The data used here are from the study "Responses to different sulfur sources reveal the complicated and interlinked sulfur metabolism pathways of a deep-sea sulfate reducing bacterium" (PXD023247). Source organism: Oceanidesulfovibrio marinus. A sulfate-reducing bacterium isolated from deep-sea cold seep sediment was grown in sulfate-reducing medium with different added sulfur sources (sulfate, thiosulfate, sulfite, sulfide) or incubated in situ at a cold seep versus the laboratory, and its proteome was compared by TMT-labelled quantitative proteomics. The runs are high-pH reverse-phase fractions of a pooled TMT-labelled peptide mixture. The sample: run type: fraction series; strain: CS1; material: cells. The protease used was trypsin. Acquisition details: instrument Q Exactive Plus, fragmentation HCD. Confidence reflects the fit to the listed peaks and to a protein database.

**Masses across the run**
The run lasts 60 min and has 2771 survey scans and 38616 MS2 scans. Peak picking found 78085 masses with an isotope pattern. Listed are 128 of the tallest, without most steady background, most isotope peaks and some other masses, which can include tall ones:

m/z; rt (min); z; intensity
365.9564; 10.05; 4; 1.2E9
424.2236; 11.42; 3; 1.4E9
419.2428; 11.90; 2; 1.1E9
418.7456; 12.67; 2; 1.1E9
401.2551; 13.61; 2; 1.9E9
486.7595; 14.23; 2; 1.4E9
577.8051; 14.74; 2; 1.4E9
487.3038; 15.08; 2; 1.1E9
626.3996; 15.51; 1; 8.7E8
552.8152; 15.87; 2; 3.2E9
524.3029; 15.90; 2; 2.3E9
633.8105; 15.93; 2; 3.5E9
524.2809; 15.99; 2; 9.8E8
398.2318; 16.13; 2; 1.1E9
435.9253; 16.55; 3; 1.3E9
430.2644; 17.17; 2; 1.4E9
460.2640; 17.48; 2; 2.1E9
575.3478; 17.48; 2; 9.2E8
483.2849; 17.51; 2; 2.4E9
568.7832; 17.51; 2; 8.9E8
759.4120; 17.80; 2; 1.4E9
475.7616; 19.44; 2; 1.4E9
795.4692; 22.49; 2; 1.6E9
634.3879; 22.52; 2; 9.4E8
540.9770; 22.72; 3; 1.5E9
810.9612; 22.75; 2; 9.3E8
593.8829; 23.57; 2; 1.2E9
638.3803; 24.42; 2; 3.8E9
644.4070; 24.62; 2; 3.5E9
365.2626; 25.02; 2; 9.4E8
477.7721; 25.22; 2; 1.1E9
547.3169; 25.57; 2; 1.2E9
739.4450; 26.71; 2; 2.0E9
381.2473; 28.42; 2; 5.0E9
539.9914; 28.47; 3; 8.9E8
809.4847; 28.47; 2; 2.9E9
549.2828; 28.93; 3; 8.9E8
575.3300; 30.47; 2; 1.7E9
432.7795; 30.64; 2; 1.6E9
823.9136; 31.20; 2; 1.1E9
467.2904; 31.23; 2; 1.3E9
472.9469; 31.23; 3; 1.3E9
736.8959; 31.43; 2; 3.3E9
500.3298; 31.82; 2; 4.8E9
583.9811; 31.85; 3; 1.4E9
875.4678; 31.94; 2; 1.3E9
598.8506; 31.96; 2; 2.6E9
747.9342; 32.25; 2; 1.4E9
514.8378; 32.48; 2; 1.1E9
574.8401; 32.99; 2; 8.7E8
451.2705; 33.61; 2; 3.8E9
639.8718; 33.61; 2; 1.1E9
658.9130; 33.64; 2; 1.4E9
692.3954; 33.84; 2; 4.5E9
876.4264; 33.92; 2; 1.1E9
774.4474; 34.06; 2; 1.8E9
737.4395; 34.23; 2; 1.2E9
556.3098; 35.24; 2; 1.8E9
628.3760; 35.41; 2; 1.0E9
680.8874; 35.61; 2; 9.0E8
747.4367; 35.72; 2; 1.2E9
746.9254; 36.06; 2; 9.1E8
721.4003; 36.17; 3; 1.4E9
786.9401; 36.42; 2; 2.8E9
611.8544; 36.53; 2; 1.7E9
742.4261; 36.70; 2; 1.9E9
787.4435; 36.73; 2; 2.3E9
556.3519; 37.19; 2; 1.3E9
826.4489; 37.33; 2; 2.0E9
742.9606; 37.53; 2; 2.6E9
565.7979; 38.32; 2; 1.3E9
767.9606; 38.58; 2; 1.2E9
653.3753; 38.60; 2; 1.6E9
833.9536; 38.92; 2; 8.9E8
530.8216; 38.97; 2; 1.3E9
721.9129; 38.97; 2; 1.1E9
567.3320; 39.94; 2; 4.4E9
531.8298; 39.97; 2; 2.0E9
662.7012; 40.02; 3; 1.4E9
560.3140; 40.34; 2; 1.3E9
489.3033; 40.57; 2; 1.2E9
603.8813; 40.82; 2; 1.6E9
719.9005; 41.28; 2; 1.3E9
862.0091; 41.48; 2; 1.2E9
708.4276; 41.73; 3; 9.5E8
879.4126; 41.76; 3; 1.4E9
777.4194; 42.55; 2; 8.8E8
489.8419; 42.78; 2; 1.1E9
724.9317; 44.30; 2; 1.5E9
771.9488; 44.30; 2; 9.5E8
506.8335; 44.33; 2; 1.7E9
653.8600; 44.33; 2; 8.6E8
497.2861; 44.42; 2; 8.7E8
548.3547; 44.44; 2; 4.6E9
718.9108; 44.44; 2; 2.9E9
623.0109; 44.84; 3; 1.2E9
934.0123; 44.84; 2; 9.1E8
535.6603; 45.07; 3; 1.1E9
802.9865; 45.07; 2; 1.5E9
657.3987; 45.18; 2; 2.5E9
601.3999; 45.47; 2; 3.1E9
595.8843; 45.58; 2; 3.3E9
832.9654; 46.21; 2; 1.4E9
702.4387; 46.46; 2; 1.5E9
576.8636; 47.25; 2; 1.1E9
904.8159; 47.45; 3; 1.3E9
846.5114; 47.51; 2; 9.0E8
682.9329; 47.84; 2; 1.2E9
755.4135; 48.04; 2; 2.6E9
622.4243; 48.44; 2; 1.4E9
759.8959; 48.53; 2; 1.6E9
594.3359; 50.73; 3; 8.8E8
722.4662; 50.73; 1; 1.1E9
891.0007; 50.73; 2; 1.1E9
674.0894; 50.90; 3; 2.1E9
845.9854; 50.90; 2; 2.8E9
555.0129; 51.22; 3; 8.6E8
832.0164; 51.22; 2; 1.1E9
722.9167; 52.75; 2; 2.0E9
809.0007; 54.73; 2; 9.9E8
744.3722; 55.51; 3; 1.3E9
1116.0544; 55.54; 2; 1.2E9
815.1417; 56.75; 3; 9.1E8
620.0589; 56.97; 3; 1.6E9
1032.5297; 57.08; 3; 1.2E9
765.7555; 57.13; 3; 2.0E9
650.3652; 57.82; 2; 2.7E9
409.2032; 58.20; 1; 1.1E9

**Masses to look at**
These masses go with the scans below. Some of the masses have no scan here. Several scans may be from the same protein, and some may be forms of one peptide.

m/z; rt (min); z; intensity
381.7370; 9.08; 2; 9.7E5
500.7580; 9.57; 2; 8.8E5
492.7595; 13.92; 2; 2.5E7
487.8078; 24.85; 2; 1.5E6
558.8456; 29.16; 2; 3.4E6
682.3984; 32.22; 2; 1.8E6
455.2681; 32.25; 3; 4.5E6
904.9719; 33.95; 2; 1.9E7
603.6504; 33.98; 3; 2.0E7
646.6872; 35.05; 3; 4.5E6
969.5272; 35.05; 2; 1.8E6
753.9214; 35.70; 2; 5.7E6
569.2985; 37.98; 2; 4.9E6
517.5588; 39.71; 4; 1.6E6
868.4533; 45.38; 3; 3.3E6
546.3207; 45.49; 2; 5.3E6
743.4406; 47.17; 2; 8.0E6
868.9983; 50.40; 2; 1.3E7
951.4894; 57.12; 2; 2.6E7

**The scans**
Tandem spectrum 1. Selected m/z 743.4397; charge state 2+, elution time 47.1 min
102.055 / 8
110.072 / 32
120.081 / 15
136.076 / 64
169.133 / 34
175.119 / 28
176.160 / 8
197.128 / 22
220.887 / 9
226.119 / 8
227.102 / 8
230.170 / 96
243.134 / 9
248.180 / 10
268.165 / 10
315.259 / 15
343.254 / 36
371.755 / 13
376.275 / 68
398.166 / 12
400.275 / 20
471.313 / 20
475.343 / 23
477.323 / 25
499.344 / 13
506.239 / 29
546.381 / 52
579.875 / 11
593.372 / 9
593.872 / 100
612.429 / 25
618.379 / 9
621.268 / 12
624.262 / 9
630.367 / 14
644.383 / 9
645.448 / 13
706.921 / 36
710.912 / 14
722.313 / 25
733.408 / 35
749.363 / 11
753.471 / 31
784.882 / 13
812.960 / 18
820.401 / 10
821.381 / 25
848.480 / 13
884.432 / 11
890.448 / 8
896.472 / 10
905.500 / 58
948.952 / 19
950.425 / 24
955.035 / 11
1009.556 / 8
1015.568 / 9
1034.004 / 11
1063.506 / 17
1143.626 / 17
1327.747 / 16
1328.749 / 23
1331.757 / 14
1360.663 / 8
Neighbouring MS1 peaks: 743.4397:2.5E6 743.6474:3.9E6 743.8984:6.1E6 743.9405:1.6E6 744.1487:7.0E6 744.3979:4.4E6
Ions assigned: 120.08 Imm-F, 136.08 Imm-Y, 230.17 cleaved tag, 315.26 a1, 343.25 b1, 376.28 y1, 400.28 b2, 471.31 b3, 477.32 y2, 618.38 b4, 733.41 b5, 753.47 y4, 896.47 b6, 1009.56 b7, 1015.57 y6, 1143.63 y8
Likeliest peptide: [+229.1629]-LGAFDYITK[+229.1629]
Probability correct: 99%

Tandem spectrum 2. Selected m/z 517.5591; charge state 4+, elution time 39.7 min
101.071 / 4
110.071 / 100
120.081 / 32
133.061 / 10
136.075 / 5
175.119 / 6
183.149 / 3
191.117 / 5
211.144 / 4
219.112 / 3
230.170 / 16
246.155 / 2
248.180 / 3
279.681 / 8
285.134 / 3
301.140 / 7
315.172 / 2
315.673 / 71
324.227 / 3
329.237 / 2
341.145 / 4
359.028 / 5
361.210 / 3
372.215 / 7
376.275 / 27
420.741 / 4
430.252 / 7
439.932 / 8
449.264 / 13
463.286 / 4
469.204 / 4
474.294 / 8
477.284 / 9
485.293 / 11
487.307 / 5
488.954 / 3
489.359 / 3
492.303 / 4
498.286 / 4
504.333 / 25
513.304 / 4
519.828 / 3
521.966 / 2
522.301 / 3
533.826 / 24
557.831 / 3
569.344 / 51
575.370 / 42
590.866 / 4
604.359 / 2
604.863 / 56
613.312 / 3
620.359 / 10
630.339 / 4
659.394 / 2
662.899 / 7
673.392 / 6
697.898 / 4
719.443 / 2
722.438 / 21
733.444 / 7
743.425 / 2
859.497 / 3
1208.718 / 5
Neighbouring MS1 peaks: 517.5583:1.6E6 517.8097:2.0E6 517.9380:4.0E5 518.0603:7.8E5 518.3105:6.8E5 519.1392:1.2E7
Ions assigned: 101.07 Imm-Q, 110.07 Imm-H, 120.08 Imm-F, 183.15 int IP-CO, 191.12 int FA-CO, 211.14 int IP, 219.11 int FA, 230.17 cleaved tag, 285.13 int HF, 315.67 b3 2+, 324.23 int IPL, 372.22 b4 2+, 376.28 y1, 420.74 b5 2+, 430.25 y5 2+, 449.26 b10 3+, 477.28 b6 2+, 487.31 y2-NH3, 498.29 b11 3+, 504.33 y2, 513.30 parent-NH3 4+, 521.97 b12 3+, 522.30 b12 3+ 13C, 533.83 b7 2+, 557.83 y8 2+, 569.34 b8 2+, 575.37 y3, 604.86 b9 2+, 613.31 b3-NH3, 630.34 b3, 662.90 y10 2+, 673.39 b10 2+, 719.44 y11 2+, 722.44 y4, 743.43 b4, 859.50 y5, 1208.72 b9
Likeliest peptide: [+229.1629]-REDIPLLAAHFAQK[+229.1629]
Probability correct: 99%

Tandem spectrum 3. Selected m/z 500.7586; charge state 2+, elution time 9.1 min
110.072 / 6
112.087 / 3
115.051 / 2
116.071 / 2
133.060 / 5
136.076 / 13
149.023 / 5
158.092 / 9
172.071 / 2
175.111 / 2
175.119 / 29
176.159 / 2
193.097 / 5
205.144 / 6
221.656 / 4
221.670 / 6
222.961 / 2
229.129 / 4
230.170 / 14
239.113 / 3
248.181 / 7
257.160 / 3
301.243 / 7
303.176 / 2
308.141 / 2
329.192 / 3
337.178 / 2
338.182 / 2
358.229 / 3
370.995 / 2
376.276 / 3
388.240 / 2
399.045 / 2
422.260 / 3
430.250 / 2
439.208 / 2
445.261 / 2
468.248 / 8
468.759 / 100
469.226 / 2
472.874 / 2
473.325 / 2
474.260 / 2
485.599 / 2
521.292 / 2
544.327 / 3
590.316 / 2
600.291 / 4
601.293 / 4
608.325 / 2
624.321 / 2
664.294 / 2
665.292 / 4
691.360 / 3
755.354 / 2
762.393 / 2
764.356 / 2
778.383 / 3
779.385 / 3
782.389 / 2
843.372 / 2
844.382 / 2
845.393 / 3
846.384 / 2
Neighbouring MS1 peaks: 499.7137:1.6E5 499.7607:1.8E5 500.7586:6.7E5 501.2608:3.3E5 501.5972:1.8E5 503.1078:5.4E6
Ions assigned: 112.09 Imm-R-NH3, 136.08 Imm-Y, 158.09 y1-NH3, 175.12 y1, 229.13 y2-NH3, 230.17 cleaved tag, 329.19 y3-CH4SO, 422.26 a2, 468.76 parent-CH4SO 2+, 521.29 b3, 590.32 b4-H2O, 608.33 b4, 691.36 b5-CH4SO, 755.35 b5, 762.39 b6-CH4SO
Likeliest peptide: [+229.1629]-GYASM[+15.9949]AR
Probability correct: 95%

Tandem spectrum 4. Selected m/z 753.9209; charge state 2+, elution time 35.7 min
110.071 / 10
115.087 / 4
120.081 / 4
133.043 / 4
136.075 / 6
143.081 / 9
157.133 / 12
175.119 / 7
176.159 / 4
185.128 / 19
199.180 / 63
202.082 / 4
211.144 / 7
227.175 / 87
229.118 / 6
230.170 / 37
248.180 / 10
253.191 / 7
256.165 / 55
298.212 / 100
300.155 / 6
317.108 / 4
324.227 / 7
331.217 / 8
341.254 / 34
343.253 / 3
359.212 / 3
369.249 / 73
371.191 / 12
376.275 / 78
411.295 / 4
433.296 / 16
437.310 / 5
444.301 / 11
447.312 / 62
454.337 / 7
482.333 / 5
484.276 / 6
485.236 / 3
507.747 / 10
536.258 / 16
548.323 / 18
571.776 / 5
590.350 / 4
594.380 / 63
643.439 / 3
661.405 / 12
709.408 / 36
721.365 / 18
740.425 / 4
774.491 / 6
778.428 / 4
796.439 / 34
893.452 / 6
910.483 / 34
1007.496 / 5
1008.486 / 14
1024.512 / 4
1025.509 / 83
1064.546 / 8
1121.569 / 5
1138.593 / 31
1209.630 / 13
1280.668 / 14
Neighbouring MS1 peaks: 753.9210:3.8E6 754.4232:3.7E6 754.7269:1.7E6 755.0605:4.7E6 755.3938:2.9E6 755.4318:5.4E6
Ions assigned: 115.09 int AA-CO, 120.08 Imm-F, 143.08 int AA, 157.13 int LA-CO, 185.13 int LA, 199.18 a2, 202.08 int NS, 227.18 b2, 229.12 int ID, 230.17 cleaved tag, 256.17 int LAA, 298.21 b3, 300.16 int AID, 317.11 int DNS, 341.25 a4, 369.25 b4, 371.19 int AAID, 376.28 y1, 447.31 y2, 454.34 a5, 482.33 b5, 594.38 y3, 709.41 y4, 778.43 y5-H2O, 796.44 y5, 893.45 y6-NH3, 910.48 y6, 1007.50 y7-H2O, 1008.49 y7-NH3, 1025.51 y7, 1121.57 y8-NH3, 1138.59 y8, 1209.63 y9, 1280.67 y10
Likeliest peptide: ILAAIDNSDFAK[+229.1629]
Probability correct: 99%

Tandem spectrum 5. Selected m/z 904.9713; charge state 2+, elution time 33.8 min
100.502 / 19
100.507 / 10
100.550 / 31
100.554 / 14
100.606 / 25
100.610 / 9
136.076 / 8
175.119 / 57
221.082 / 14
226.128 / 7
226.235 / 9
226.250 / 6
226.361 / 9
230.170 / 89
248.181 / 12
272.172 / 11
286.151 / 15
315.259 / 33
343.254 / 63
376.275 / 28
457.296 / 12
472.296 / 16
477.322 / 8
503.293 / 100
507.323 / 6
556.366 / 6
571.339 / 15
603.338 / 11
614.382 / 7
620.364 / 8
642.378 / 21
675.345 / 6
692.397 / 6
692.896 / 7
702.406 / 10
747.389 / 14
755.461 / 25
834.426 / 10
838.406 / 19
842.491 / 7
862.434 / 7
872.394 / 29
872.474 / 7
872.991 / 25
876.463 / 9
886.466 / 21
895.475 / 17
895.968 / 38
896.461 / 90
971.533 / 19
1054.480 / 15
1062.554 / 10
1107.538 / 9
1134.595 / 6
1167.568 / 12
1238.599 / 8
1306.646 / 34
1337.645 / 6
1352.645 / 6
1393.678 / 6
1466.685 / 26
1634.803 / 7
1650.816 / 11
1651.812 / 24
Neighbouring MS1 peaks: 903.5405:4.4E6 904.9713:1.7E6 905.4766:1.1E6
Ions assigned: 136.08 Imm-Y, 175.12 y1, 230.17 cleaved tag, 286.15 y2-NH3, 315.26 a1, 343.25 b1, 457.30 b2, 503.29 y4, 571.34 b3, 614.38 a4, 642.38 b4, 675.35 y6, 755.46 b5, 838.41 y7, 842.49 b6, 895.97 parent-H2O 2+, 896.46 parent-NH3 2+, 971.53 b7, 1054.48 y9, 1134.60 b8, 1167.57 y10, 1238.60 y11, 1306.65 b10, 1352.65 y12, 1393.68 b11, 1466.69 y13
Likeliest peptide: [+229.1629]-INNALSEYGDSIQR
Probability correct: 99%

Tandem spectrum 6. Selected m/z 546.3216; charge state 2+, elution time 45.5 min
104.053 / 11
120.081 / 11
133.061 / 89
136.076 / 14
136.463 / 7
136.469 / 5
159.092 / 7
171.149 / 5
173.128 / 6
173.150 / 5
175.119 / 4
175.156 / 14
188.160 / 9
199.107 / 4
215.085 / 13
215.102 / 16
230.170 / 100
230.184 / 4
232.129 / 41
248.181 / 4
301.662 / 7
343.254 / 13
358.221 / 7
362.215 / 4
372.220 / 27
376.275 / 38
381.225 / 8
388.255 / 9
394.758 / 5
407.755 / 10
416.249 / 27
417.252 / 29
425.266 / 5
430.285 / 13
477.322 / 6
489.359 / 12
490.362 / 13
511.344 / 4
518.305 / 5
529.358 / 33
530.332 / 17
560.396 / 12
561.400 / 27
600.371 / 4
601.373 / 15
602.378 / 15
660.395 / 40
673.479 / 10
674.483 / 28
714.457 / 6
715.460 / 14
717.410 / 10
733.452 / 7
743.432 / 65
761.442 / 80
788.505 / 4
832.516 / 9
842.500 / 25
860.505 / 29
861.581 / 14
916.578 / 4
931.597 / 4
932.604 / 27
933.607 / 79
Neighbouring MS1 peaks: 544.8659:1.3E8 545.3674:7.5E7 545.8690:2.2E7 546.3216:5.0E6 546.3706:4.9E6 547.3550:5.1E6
Ions assigned: 104.05 Imm-M, 133.06 y1, 215.10 y2-NH3, 230.17 cleaved tag, 232.13 y2, 343.25 b1, 430.29 b2, 511.34 b3-H2O, 529.36 b3, 660.40 b4, 733.45 a5, 743.43 b5-H2O, 761.44 b5, 832.52 a6, 842.50 b6-H2O, 860.51 b6
Likeliest peptide: [+229.1629]-LSVMTVVN
Probability correct: 99%

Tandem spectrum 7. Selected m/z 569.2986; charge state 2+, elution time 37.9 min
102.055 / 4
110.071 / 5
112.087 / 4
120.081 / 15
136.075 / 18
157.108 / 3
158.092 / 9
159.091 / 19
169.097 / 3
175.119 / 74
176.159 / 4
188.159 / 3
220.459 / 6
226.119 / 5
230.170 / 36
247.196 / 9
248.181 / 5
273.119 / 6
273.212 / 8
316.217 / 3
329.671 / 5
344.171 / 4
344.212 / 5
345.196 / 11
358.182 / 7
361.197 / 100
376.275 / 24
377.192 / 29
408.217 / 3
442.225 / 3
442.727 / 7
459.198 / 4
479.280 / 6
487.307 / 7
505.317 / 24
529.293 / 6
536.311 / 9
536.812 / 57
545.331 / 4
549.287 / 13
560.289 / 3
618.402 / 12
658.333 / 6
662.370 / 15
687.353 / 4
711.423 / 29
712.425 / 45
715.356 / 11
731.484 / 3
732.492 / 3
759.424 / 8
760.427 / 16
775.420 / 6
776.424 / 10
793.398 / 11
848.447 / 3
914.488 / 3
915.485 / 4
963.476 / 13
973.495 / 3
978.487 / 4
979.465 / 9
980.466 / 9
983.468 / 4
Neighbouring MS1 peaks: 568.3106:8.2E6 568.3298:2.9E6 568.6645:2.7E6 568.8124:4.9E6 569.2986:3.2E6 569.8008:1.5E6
Ions assigned: 112.09 Imm-R-NH3, 120.08 Imm-F, 157.11 y1-H2O, 158.09 y1-NH3, 159.09 Imm-W, 175.12 y1, 230.17 cleaved tag, 273.12 y2-NH3, 345.20 b1, 459.20 y3-NH3, 549.29 b3, 560.29 parent-H2O 2+, 662.37 b4, 793.40 y6, 848.45 b5, 963.48 b6
Likeliest peptide: [+229.1629]-N[+0.9840]GFLWDR
Probability correct: 98%

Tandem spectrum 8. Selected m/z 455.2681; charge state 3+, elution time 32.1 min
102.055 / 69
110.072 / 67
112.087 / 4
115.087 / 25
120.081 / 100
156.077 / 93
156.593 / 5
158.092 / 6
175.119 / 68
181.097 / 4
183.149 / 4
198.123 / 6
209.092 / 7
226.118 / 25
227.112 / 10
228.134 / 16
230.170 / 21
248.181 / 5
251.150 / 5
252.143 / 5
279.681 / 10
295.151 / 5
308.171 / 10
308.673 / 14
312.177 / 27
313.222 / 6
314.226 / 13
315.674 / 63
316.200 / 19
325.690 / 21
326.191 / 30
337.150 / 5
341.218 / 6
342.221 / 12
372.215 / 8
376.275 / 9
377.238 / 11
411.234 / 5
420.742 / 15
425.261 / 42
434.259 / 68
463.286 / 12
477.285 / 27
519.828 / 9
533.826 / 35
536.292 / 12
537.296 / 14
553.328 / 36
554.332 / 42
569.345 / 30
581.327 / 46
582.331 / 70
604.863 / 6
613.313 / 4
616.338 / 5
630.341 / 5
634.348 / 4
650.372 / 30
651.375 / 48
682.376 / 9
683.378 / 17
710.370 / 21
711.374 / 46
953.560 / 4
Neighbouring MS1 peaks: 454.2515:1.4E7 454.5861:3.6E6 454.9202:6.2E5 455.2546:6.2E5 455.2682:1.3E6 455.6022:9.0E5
Compared with scan 2, this peptide measures about 703.42 Da lighter. The peaks in common include scan 2's b3, b3 2+, b4 2+, b5 2+, b6 2+, b7 2+, b8 2+ and b9 2+. Shifted by that mass: scan 2's y5 to 156.08 (y1 here).
Ions assigned: 102.06 Imm-E, 110.07 Imm-H, 112.09 Imm-R-NH3, 156.08 y1, 227.11 y2, 230.17 cleaved tag, 315.67 b3 2+, 372.22 b4 2+, 411.23 y4, 420.74 b5 2+, 477.29 b6 2+, 533.83 b7 2+, 569.35 b8 2+, 604.86 b9 2+, 613.31 b3-NH3, 630.34 b3, 953.56 b6
Likeliest peptide: [+229.1629]-REDIPLLAAH
Probability correct: 99%

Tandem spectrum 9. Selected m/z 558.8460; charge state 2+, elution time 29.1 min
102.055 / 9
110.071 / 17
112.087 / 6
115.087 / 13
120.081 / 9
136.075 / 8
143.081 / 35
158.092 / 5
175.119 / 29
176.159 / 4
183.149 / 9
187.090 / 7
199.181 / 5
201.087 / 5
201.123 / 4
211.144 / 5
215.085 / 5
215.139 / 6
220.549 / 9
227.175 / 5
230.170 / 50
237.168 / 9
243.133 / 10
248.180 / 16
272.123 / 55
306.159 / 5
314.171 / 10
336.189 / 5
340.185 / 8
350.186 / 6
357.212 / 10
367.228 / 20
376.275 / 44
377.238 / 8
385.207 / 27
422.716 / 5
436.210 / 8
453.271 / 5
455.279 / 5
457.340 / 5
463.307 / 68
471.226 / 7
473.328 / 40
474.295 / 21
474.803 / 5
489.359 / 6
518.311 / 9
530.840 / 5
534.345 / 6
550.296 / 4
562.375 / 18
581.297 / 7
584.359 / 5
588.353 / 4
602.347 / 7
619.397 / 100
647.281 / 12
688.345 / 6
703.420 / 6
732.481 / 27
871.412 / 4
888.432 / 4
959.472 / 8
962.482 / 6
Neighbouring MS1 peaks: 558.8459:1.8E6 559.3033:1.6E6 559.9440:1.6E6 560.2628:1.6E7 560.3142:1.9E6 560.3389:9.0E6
Ions assigned: 102.06 Imm-E, 115.09 a2, 143.08 b2, 199.18 int LL-CO, 201.09 int AE, 215.14 int EL-CO, 227.18 int LL, 230.17 cleaved tag, 243.13 int EL, 272.12 b3, 314.17 int AEL, 357.21 a4, 376.28 y1, 385.21 b4, 463.31 y2, 562.38 y3, 619.40 y4, 732.48 y5
Likeliest peptide: AAELLGVSK[+229.1629]
Probability correct: 99%

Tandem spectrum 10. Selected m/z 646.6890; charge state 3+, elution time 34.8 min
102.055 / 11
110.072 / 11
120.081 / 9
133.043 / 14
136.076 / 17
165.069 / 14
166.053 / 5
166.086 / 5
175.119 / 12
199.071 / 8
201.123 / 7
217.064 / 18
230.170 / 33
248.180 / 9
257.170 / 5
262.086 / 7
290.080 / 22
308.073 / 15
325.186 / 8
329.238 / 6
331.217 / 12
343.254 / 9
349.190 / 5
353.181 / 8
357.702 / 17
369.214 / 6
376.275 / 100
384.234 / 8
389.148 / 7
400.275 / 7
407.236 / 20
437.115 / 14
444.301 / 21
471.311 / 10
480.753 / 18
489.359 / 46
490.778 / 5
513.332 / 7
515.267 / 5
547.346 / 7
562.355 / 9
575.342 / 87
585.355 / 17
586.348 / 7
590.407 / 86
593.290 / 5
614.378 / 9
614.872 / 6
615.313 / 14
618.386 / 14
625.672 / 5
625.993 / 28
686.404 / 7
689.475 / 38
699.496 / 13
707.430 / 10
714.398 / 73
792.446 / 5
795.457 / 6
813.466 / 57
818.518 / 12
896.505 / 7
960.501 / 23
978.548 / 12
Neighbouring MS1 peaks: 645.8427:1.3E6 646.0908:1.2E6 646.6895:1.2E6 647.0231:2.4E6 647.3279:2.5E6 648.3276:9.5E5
Ions assigned: 102.06 Imm-E, 133.04 Imm-C(cam), 201.12 int VT, 230.17 cleaved tag, 262.09 int C[+57.0215]E-CO, 290.08 int C[+57.0215]E, 308.07 int M[+15.9949]C[+57.0215], 329.24 b1, 376.28 y1, 389.15 int C[+57.0215]EV, 400.28 b2, 437.12 int M[+15.9949]C[+57.0215]E, 471.31 b3, 489.36 y2, 585.36 b4, 590.41 y3, 686.40 a5, 689.48 y4, 714.40 b5, 795.46 b6-H2O, 813.47 b6, 818.52 y5, 896.51 b7-CH4SO, 960.50 b7, 978.55 y6
Likeliest peptide: [+229.1629]-VAANEVM[+15.9949]C[+57.0215]EVTLK[+229.1629]
Probability correct: 99%

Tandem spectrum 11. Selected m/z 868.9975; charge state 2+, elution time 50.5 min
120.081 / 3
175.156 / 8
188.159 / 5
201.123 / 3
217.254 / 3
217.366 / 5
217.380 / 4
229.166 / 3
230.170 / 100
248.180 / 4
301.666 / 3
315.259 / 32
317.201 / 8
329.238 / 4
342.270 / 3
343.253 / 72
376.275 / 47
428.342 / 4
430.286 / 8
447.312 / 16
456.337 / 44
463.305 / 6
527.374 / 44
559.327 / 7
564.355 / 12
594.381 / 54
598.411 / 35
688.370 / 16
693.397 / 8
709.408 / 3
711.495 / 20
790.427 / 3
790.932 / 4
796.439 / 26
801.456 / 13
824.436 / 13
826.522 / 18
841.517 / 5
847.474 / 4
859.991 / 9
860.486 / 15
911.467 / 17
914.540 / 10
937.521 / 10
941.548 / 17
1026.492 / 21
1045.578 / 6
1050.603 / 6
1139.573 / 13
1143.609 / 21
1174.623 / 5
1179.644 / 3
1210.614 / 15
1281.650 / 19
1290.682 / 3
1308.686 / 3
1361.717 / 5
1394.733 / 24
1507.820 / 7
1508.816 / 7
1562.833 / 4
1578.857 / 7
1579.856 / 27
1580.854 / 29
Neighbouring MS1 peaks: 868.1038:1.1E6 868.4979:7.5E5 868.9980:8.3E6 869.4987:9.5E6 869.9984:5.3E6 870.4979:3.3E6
Compared with scan 4, the neutral mass is about 230.15 Da heavier. Shared peaks include that scan's y1, y2, y3, y4 and y5.
Ions assigned: 120.08 Imm-F, 230.17 cleaved tag, 315.26 a1, 343.25 b1, 376.28 y1, 428.34 a2, 430.29 y2-NH3, 447.31 y2, 456.34 b2, 527.37 b3, 594.38 y3, 598.41 b4, 709.41 y4, 711.50 b5, 796.44 y5, 826.52 b6, 859.99 parent-H2O 2+, 860.49 parent-NH3 2+, 911.47 y6, 941.55 b7, 1026.49 y7, 1139.57 y8, 1143.61 b9, 1210.61 y9, 1281.65 y10, 1290.68 b10, 1361.72 b11, 1394.73 y11
Likeliest peptide: [+229.1629]-ILAAIDN[+0.9840]SDFAK[+229.1629]
Probability correct: 99%

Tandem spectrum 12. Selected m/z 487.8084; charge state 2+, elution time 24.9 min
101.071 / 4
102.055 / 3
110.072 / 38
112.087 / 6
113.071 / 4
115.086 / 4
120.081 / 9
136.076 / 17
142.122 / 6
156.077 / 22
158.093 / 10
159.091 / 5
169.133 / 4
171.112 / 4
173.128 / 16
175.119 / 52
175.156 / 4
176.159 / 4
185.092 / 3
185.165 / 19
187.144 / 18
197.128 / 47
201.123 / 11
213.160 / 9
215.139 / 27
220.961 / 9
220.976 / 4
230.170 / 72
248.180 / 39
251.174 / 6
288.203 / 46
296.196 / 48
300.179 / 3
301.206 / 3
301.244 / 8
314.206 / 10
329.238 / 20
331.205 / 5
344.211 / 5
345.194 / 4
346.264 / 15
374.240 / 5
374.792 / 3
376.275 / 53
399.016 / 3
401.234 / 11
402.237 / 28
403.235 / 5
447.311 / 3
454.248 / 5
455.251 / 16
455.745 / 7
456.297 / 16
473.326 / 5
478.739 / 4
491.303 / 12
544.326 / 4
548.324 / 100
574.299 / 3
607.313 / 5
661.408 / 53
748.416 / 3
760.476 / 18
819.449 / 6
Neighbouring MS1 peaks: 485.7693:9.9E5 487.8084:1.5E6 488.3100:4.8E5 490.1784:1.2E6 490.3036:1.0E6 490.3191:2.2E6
Ions assigned: 187.14 a2, 197.13 b2-H2O, 215.14 b2, 230.17 cleaved tag, 296.20 b3-H2O, 314.21 b3, 331.21 y4 2+, 376.28 y1, 491.30 y2, 548.32 y3, 661.41 y4, 760.48 y5
Likeliest peptide: ITVLGDK[+229.1629]
Probability correct: 98%

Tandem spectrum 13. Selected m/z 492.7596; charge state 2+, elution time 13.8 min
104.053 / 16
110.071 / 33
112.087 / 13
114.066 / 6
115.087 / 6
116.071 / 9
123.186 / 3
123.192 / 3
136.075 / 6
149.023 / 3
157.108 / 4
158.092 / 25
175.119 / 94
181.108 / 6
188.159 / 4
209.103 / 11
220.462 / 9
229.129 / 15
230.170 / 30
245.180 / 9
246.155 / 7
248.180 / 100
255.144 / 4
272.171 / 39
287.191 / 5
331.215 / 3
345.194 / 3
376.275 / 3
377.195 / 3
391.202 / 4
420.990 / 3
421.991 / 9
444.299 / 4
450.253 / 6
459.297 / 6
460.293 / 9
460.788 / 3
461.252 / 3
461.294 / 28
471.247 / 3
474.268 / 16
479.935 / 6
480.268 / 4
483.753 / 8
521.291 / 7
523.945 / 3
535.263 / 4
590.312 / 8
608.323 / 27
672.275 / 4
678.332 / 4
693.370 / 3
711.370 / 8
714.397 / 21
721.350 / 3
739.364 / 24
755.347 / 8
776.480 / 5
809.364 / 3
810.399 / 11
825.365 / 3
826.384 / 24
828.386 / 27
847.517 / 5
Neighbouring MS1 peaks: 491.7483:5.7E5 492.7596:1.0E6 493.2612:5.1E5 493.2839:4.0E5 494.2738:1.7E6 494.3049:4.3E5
Compared with scan 3, the neutral mass is about 16.00 Da lighter. Recurring here: that scan's b3, b4 and y1. Shifted by that mass: scan 3's b5 to 739.36.
Ions assigned: 104.05 Imm-M, 112.09 Imm-R-NH3, 136.08 Imm-Y, 157.11 y1-H2O, 158.09 y1-NH3, 175.12 y1, 229.13 y2-NH3, 230.17 cleaved tag, 246.16 y2, 287.19 b1, 377.20 y3, 450.25 b2, 483.75 parent-H2O 2+, 521.29 b3, 535.26 y5, 590.31 b4-H2O, 608.32 b4, 711.37 a5, 721.35 b5-H2O, 739.36 b5, 810.40 b6
Likeliest peptide: [+229.1629]-GYASMAR
Probability correct: 99%

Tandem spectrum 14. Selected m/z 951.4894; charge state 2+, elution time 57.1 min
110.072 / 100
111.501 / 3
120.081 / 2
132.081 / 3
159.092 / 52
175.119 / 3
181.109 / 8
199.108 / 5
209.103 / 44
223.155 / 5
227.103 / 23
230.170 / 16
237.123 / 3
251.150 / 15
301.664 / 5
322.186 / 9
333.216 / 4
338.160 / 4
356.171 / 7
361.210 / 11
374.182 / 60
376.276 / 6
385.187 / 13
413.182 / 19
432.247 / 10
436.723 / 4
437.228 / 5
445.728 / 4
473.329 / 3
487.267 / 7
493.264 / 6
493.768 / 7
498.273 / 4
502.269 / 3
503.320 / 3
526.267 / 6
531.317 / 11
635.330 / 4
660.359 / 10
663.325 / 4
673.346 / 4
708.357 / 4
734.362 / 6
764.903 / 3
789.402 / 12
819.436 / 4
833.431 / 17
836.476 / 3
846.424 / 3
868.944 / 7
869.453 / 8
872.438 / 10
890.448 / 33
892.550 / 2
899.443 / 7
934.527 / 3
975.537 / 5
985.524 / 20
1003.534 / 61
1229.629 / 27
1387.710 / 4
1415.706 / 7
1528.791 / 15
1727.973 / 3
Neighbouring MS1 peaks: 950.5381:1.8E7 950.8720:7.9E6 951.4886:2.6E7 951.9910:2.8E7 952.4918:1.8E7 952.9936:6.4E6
Ions assigned: 110.07 Imm-H, 120.08 Imm-F, 159.09 Imm-W, 181.11 int HA-CO, 199.11 int PE-CO, 209.10 int HA, 223.16 int LH-CO, 227.10 int PE, 230.17 cleaved tag, 237.12 y2, 251.15 int LH, 322.19 int LHA, 333.22 a1, 356.17 y3-H2O, 361.21 b1, 374.18 y3, 413.18 int PEW, 432.25 b2, 437.23 int WLH, 487.27 y4, 503.32 a3, 526.27 int LPEW, 531.32 b3, 660.36 b4, 663.33 int PEWLH, 673.35 y5, 734.36 int PEWLHA, 789.40 b5, 833.43 b12 2+, 868.94 b13 2+, 869.45 b13 2+ 13C, 872.44 b6-H2O, 890.45 b6, 899.44 y7, 975.54 a7, 985.52 b7-H2O, 1003.53 b7, 1229.63 b9, 1387.71 a10, 1415.71 b10, 1528.79 b11
Likeliest peptide: [+229.1629]-MAVEETLPEWLHAF
Probability correct: 99%

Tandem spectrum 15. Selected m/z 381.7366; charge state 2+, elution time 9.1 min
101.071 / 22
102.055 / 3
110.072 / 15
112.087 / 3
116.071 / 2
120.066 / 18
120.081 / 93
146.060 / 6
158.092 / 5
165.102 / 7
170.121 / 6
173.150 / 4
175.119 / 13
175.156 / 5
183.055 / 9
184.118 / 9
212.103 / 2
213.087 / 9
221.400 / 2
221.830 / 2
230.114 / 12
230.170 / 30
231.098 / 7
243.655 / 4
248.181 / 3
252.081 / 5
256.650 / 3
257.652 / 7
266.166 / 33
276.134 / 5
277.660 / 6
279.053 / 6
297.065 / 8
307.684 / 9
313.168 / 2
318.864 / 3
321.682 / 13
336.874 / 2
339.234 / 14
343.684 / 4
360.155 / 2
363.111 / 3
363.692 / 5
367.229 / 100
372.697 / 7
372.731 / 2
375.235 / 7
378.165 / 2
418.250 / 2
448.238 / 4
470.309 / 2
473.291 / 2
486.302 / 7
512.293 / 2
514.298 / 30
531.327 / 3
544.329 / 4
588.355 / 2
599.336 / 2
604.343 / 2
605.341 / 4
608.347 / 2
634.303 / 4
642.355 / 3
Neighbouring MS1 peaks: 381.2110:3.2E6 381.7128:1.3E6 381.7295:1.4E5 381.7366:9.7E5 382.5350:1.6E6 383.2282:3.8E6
Ions assigned: -
Likeliest peptide: unknown

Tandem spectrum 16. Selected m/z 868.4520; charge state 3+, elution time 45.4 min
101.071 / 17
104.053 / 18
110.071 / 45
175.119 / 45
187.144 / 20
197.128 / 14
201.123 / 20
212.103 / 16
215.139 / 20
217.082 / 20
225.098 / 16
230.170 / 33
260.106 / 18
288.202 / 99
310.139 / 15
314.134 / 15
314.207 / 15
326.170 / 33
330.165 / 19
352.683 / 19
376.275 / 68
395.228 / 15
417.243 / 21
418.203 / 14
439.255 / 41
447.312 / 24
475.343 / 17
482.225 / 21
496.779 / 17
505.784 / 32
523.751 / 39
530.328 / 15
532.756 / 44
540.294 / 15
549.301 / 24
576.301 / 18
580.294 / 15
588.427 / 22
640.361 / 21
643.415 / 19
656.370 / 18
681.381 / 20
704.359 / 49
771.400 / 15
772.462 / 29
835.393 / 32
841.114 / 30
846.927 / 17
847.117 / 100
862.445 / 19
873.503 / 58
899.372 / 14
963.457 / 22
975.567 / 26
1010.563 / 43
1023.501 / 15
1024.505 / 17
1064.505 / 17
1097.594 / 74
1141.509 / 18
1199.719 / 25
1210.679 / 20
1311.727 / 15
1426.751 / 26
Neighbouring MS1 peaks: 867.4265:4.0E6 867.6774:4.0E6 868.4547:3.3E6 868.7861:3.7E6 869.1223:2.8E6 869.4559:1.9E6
Ions assigned: 101.07 Imm-Q, 104.05 Imm-M, 110.07 Imm-H, 175.12 y1, 187.14 int TL-CO, 197.13 int TL-H2O, 201.12 int LS, 215.14 int TL, 217.08 int DT, 225.10 int SH, 230.17 cleaved tag, 260.11 int QM, 288.20 y2, 330.17 int TLD, 417.24 y3, 496.78 y8-H2O 2+, 505.78 y8 2+, 530.33 y4, 540.29 y9-H2O 2+, 549.30 y9 2+, 576.30 b3, 640.36 b4-CH4SO, 643.42 y5, 656.37 y11 2+, 704.36 b4, 771.40 b5-CH4SO, 772.46 y6, 835.39 b5, 847.12 parent-CH4SO 3+, 862.45 parent-H2O 3+, 873.50 y7, 963.46 b6, 1010.56 y8, 1064.51 b7, 1097.59 y9, 1210.68 y10, 1311.73 y11, 1426.75 y12
Likeliest peptide: [+229.1629]-M[+15.9949]QAQMQTLDTLSHTELIELR
Probability correct: 99%

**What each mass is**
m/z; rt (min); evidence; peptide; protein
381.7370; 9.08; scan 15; unlabelled; -
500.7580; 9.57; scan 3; [+229.1629]-GYASM[+15.9949]AR; Peptidase M16 (A0ABX6NEW2)
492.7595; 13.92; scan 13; [+229.1629]-GYASMAR; Peptidase M16 (A0ABX6NEW2)
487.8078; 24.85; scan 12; ITVLGDK[+229.1629]; Peptidase M16 (A0ABX6NEW2)
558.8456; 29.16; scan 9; AAELLGVSK[+229.1629]; Sigma-54-dependent Fis family transcriptional regulator (A0A6P1ZKP6)
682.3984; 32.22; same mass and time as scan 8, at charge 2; [+229.1629]-REDIPLLAAH; Sigma-54-dependent Fis family transcriptional regulator (A0A6P1ZKP6)
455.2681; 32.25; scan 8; [+229.1629]-REDIPLLAAH; Sigma-54-dependent Fis family transcriptional regulator (A0A6P1ZKP6)
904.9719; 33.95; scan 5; [+229.1629]-INNALSEYGDSIQR; Molybdenum-pterin-binding protein (A0A6P1ZGM8)
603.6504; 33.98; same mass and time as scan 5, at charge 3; [+229.1629]-INNALSEYGDSIQR; Molybdenum-pterin-binding protein (A0A6P1ZGM8)
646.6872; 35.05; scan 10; [+229.1629]-VAANEVM[+15.9949]C[+57.0215]EVTLK[+229.1629]; Molybdenum-pterin-binding protein (A0A6P1ZGM8)
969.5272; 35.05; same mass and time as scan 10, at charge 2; [+229.1629]-VAANEVM[+15.9949]C[+57.0215]EVTLK[+229.1629]; Molybdenum-pterin-binding protein (A0A6P1ZGM8)
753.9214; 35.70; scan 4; ILAAIDNSDFAK[+229.1629]; Universal stress protein (A0A6P1ZNJ7)
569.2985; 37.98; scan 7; [+229.1629]-N[+0.9840]GFLWDR; Peptidase M16 (A0ABX6NEW2)
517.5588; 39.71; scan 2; [+229.1629]-REDIPLLAAHFAQK[+229.1629]; Sigma-54-dependent Fis family transcriptional regulator (A0A6P1ZKP6)
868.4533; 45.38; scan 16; [+229.1629]-M[+15.9949]QAQMQTLDTLSHTELIELR; Molybdenum-pterin-binding protein (A0A6P1ZGM8)
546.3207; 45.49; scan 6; [+229.1629]-LSVMTVVN; Universal stress protein (A0A6P1ZNJ7)
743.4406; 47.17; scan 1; [+229.1629]-LGAFDYITK[+229.1629]; Sigma-54-dependent Fis family transcriptional regulator (A0A6P1ZKP6)
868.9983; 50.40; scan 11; [+229.1629]-ILAAIDN[+0.9840]SDFAK[+229.1629]; Universal stress protein (A0A6P1ZNJ7)
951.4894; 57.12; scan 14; [+229.1629]-MAVEETLPEWLHAF; Peptidase M16 (A0ABX6NEW2)

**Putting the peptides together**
- Scans 1, 2, 8 and 9: 4 peptides of Sigma-54-dependent Fis family transcriptional regulator (DQK91_04285, A0A6P1ZKP6). These scans cover residues 95-103, 318-331 and 434-442 of its 458 residues.
- Scans 3, 7, 12, 13 and 14: 4 peptides of Peptidase M16 (E8L03_09480, A0ABX6NEW2). These scans cover residues 771-784, 832-838, 914-920 and 961-967 of its 985 residues.
- Scans 4, 6 and 11: 2 peptides of Universal stress protein (DQK91_02470, A0A6P1ZNJ7). These scans cover residues 3-14 and 31-38 of its 139 residues.
- Scans 5, 10 and 16: 3 peptides of Molybdenum-pterin-binding protein (DQK91_11315, A0A6P1ZGM8). These scans cover residues 1-20, 23-36 and 264-276 of its 387 residues.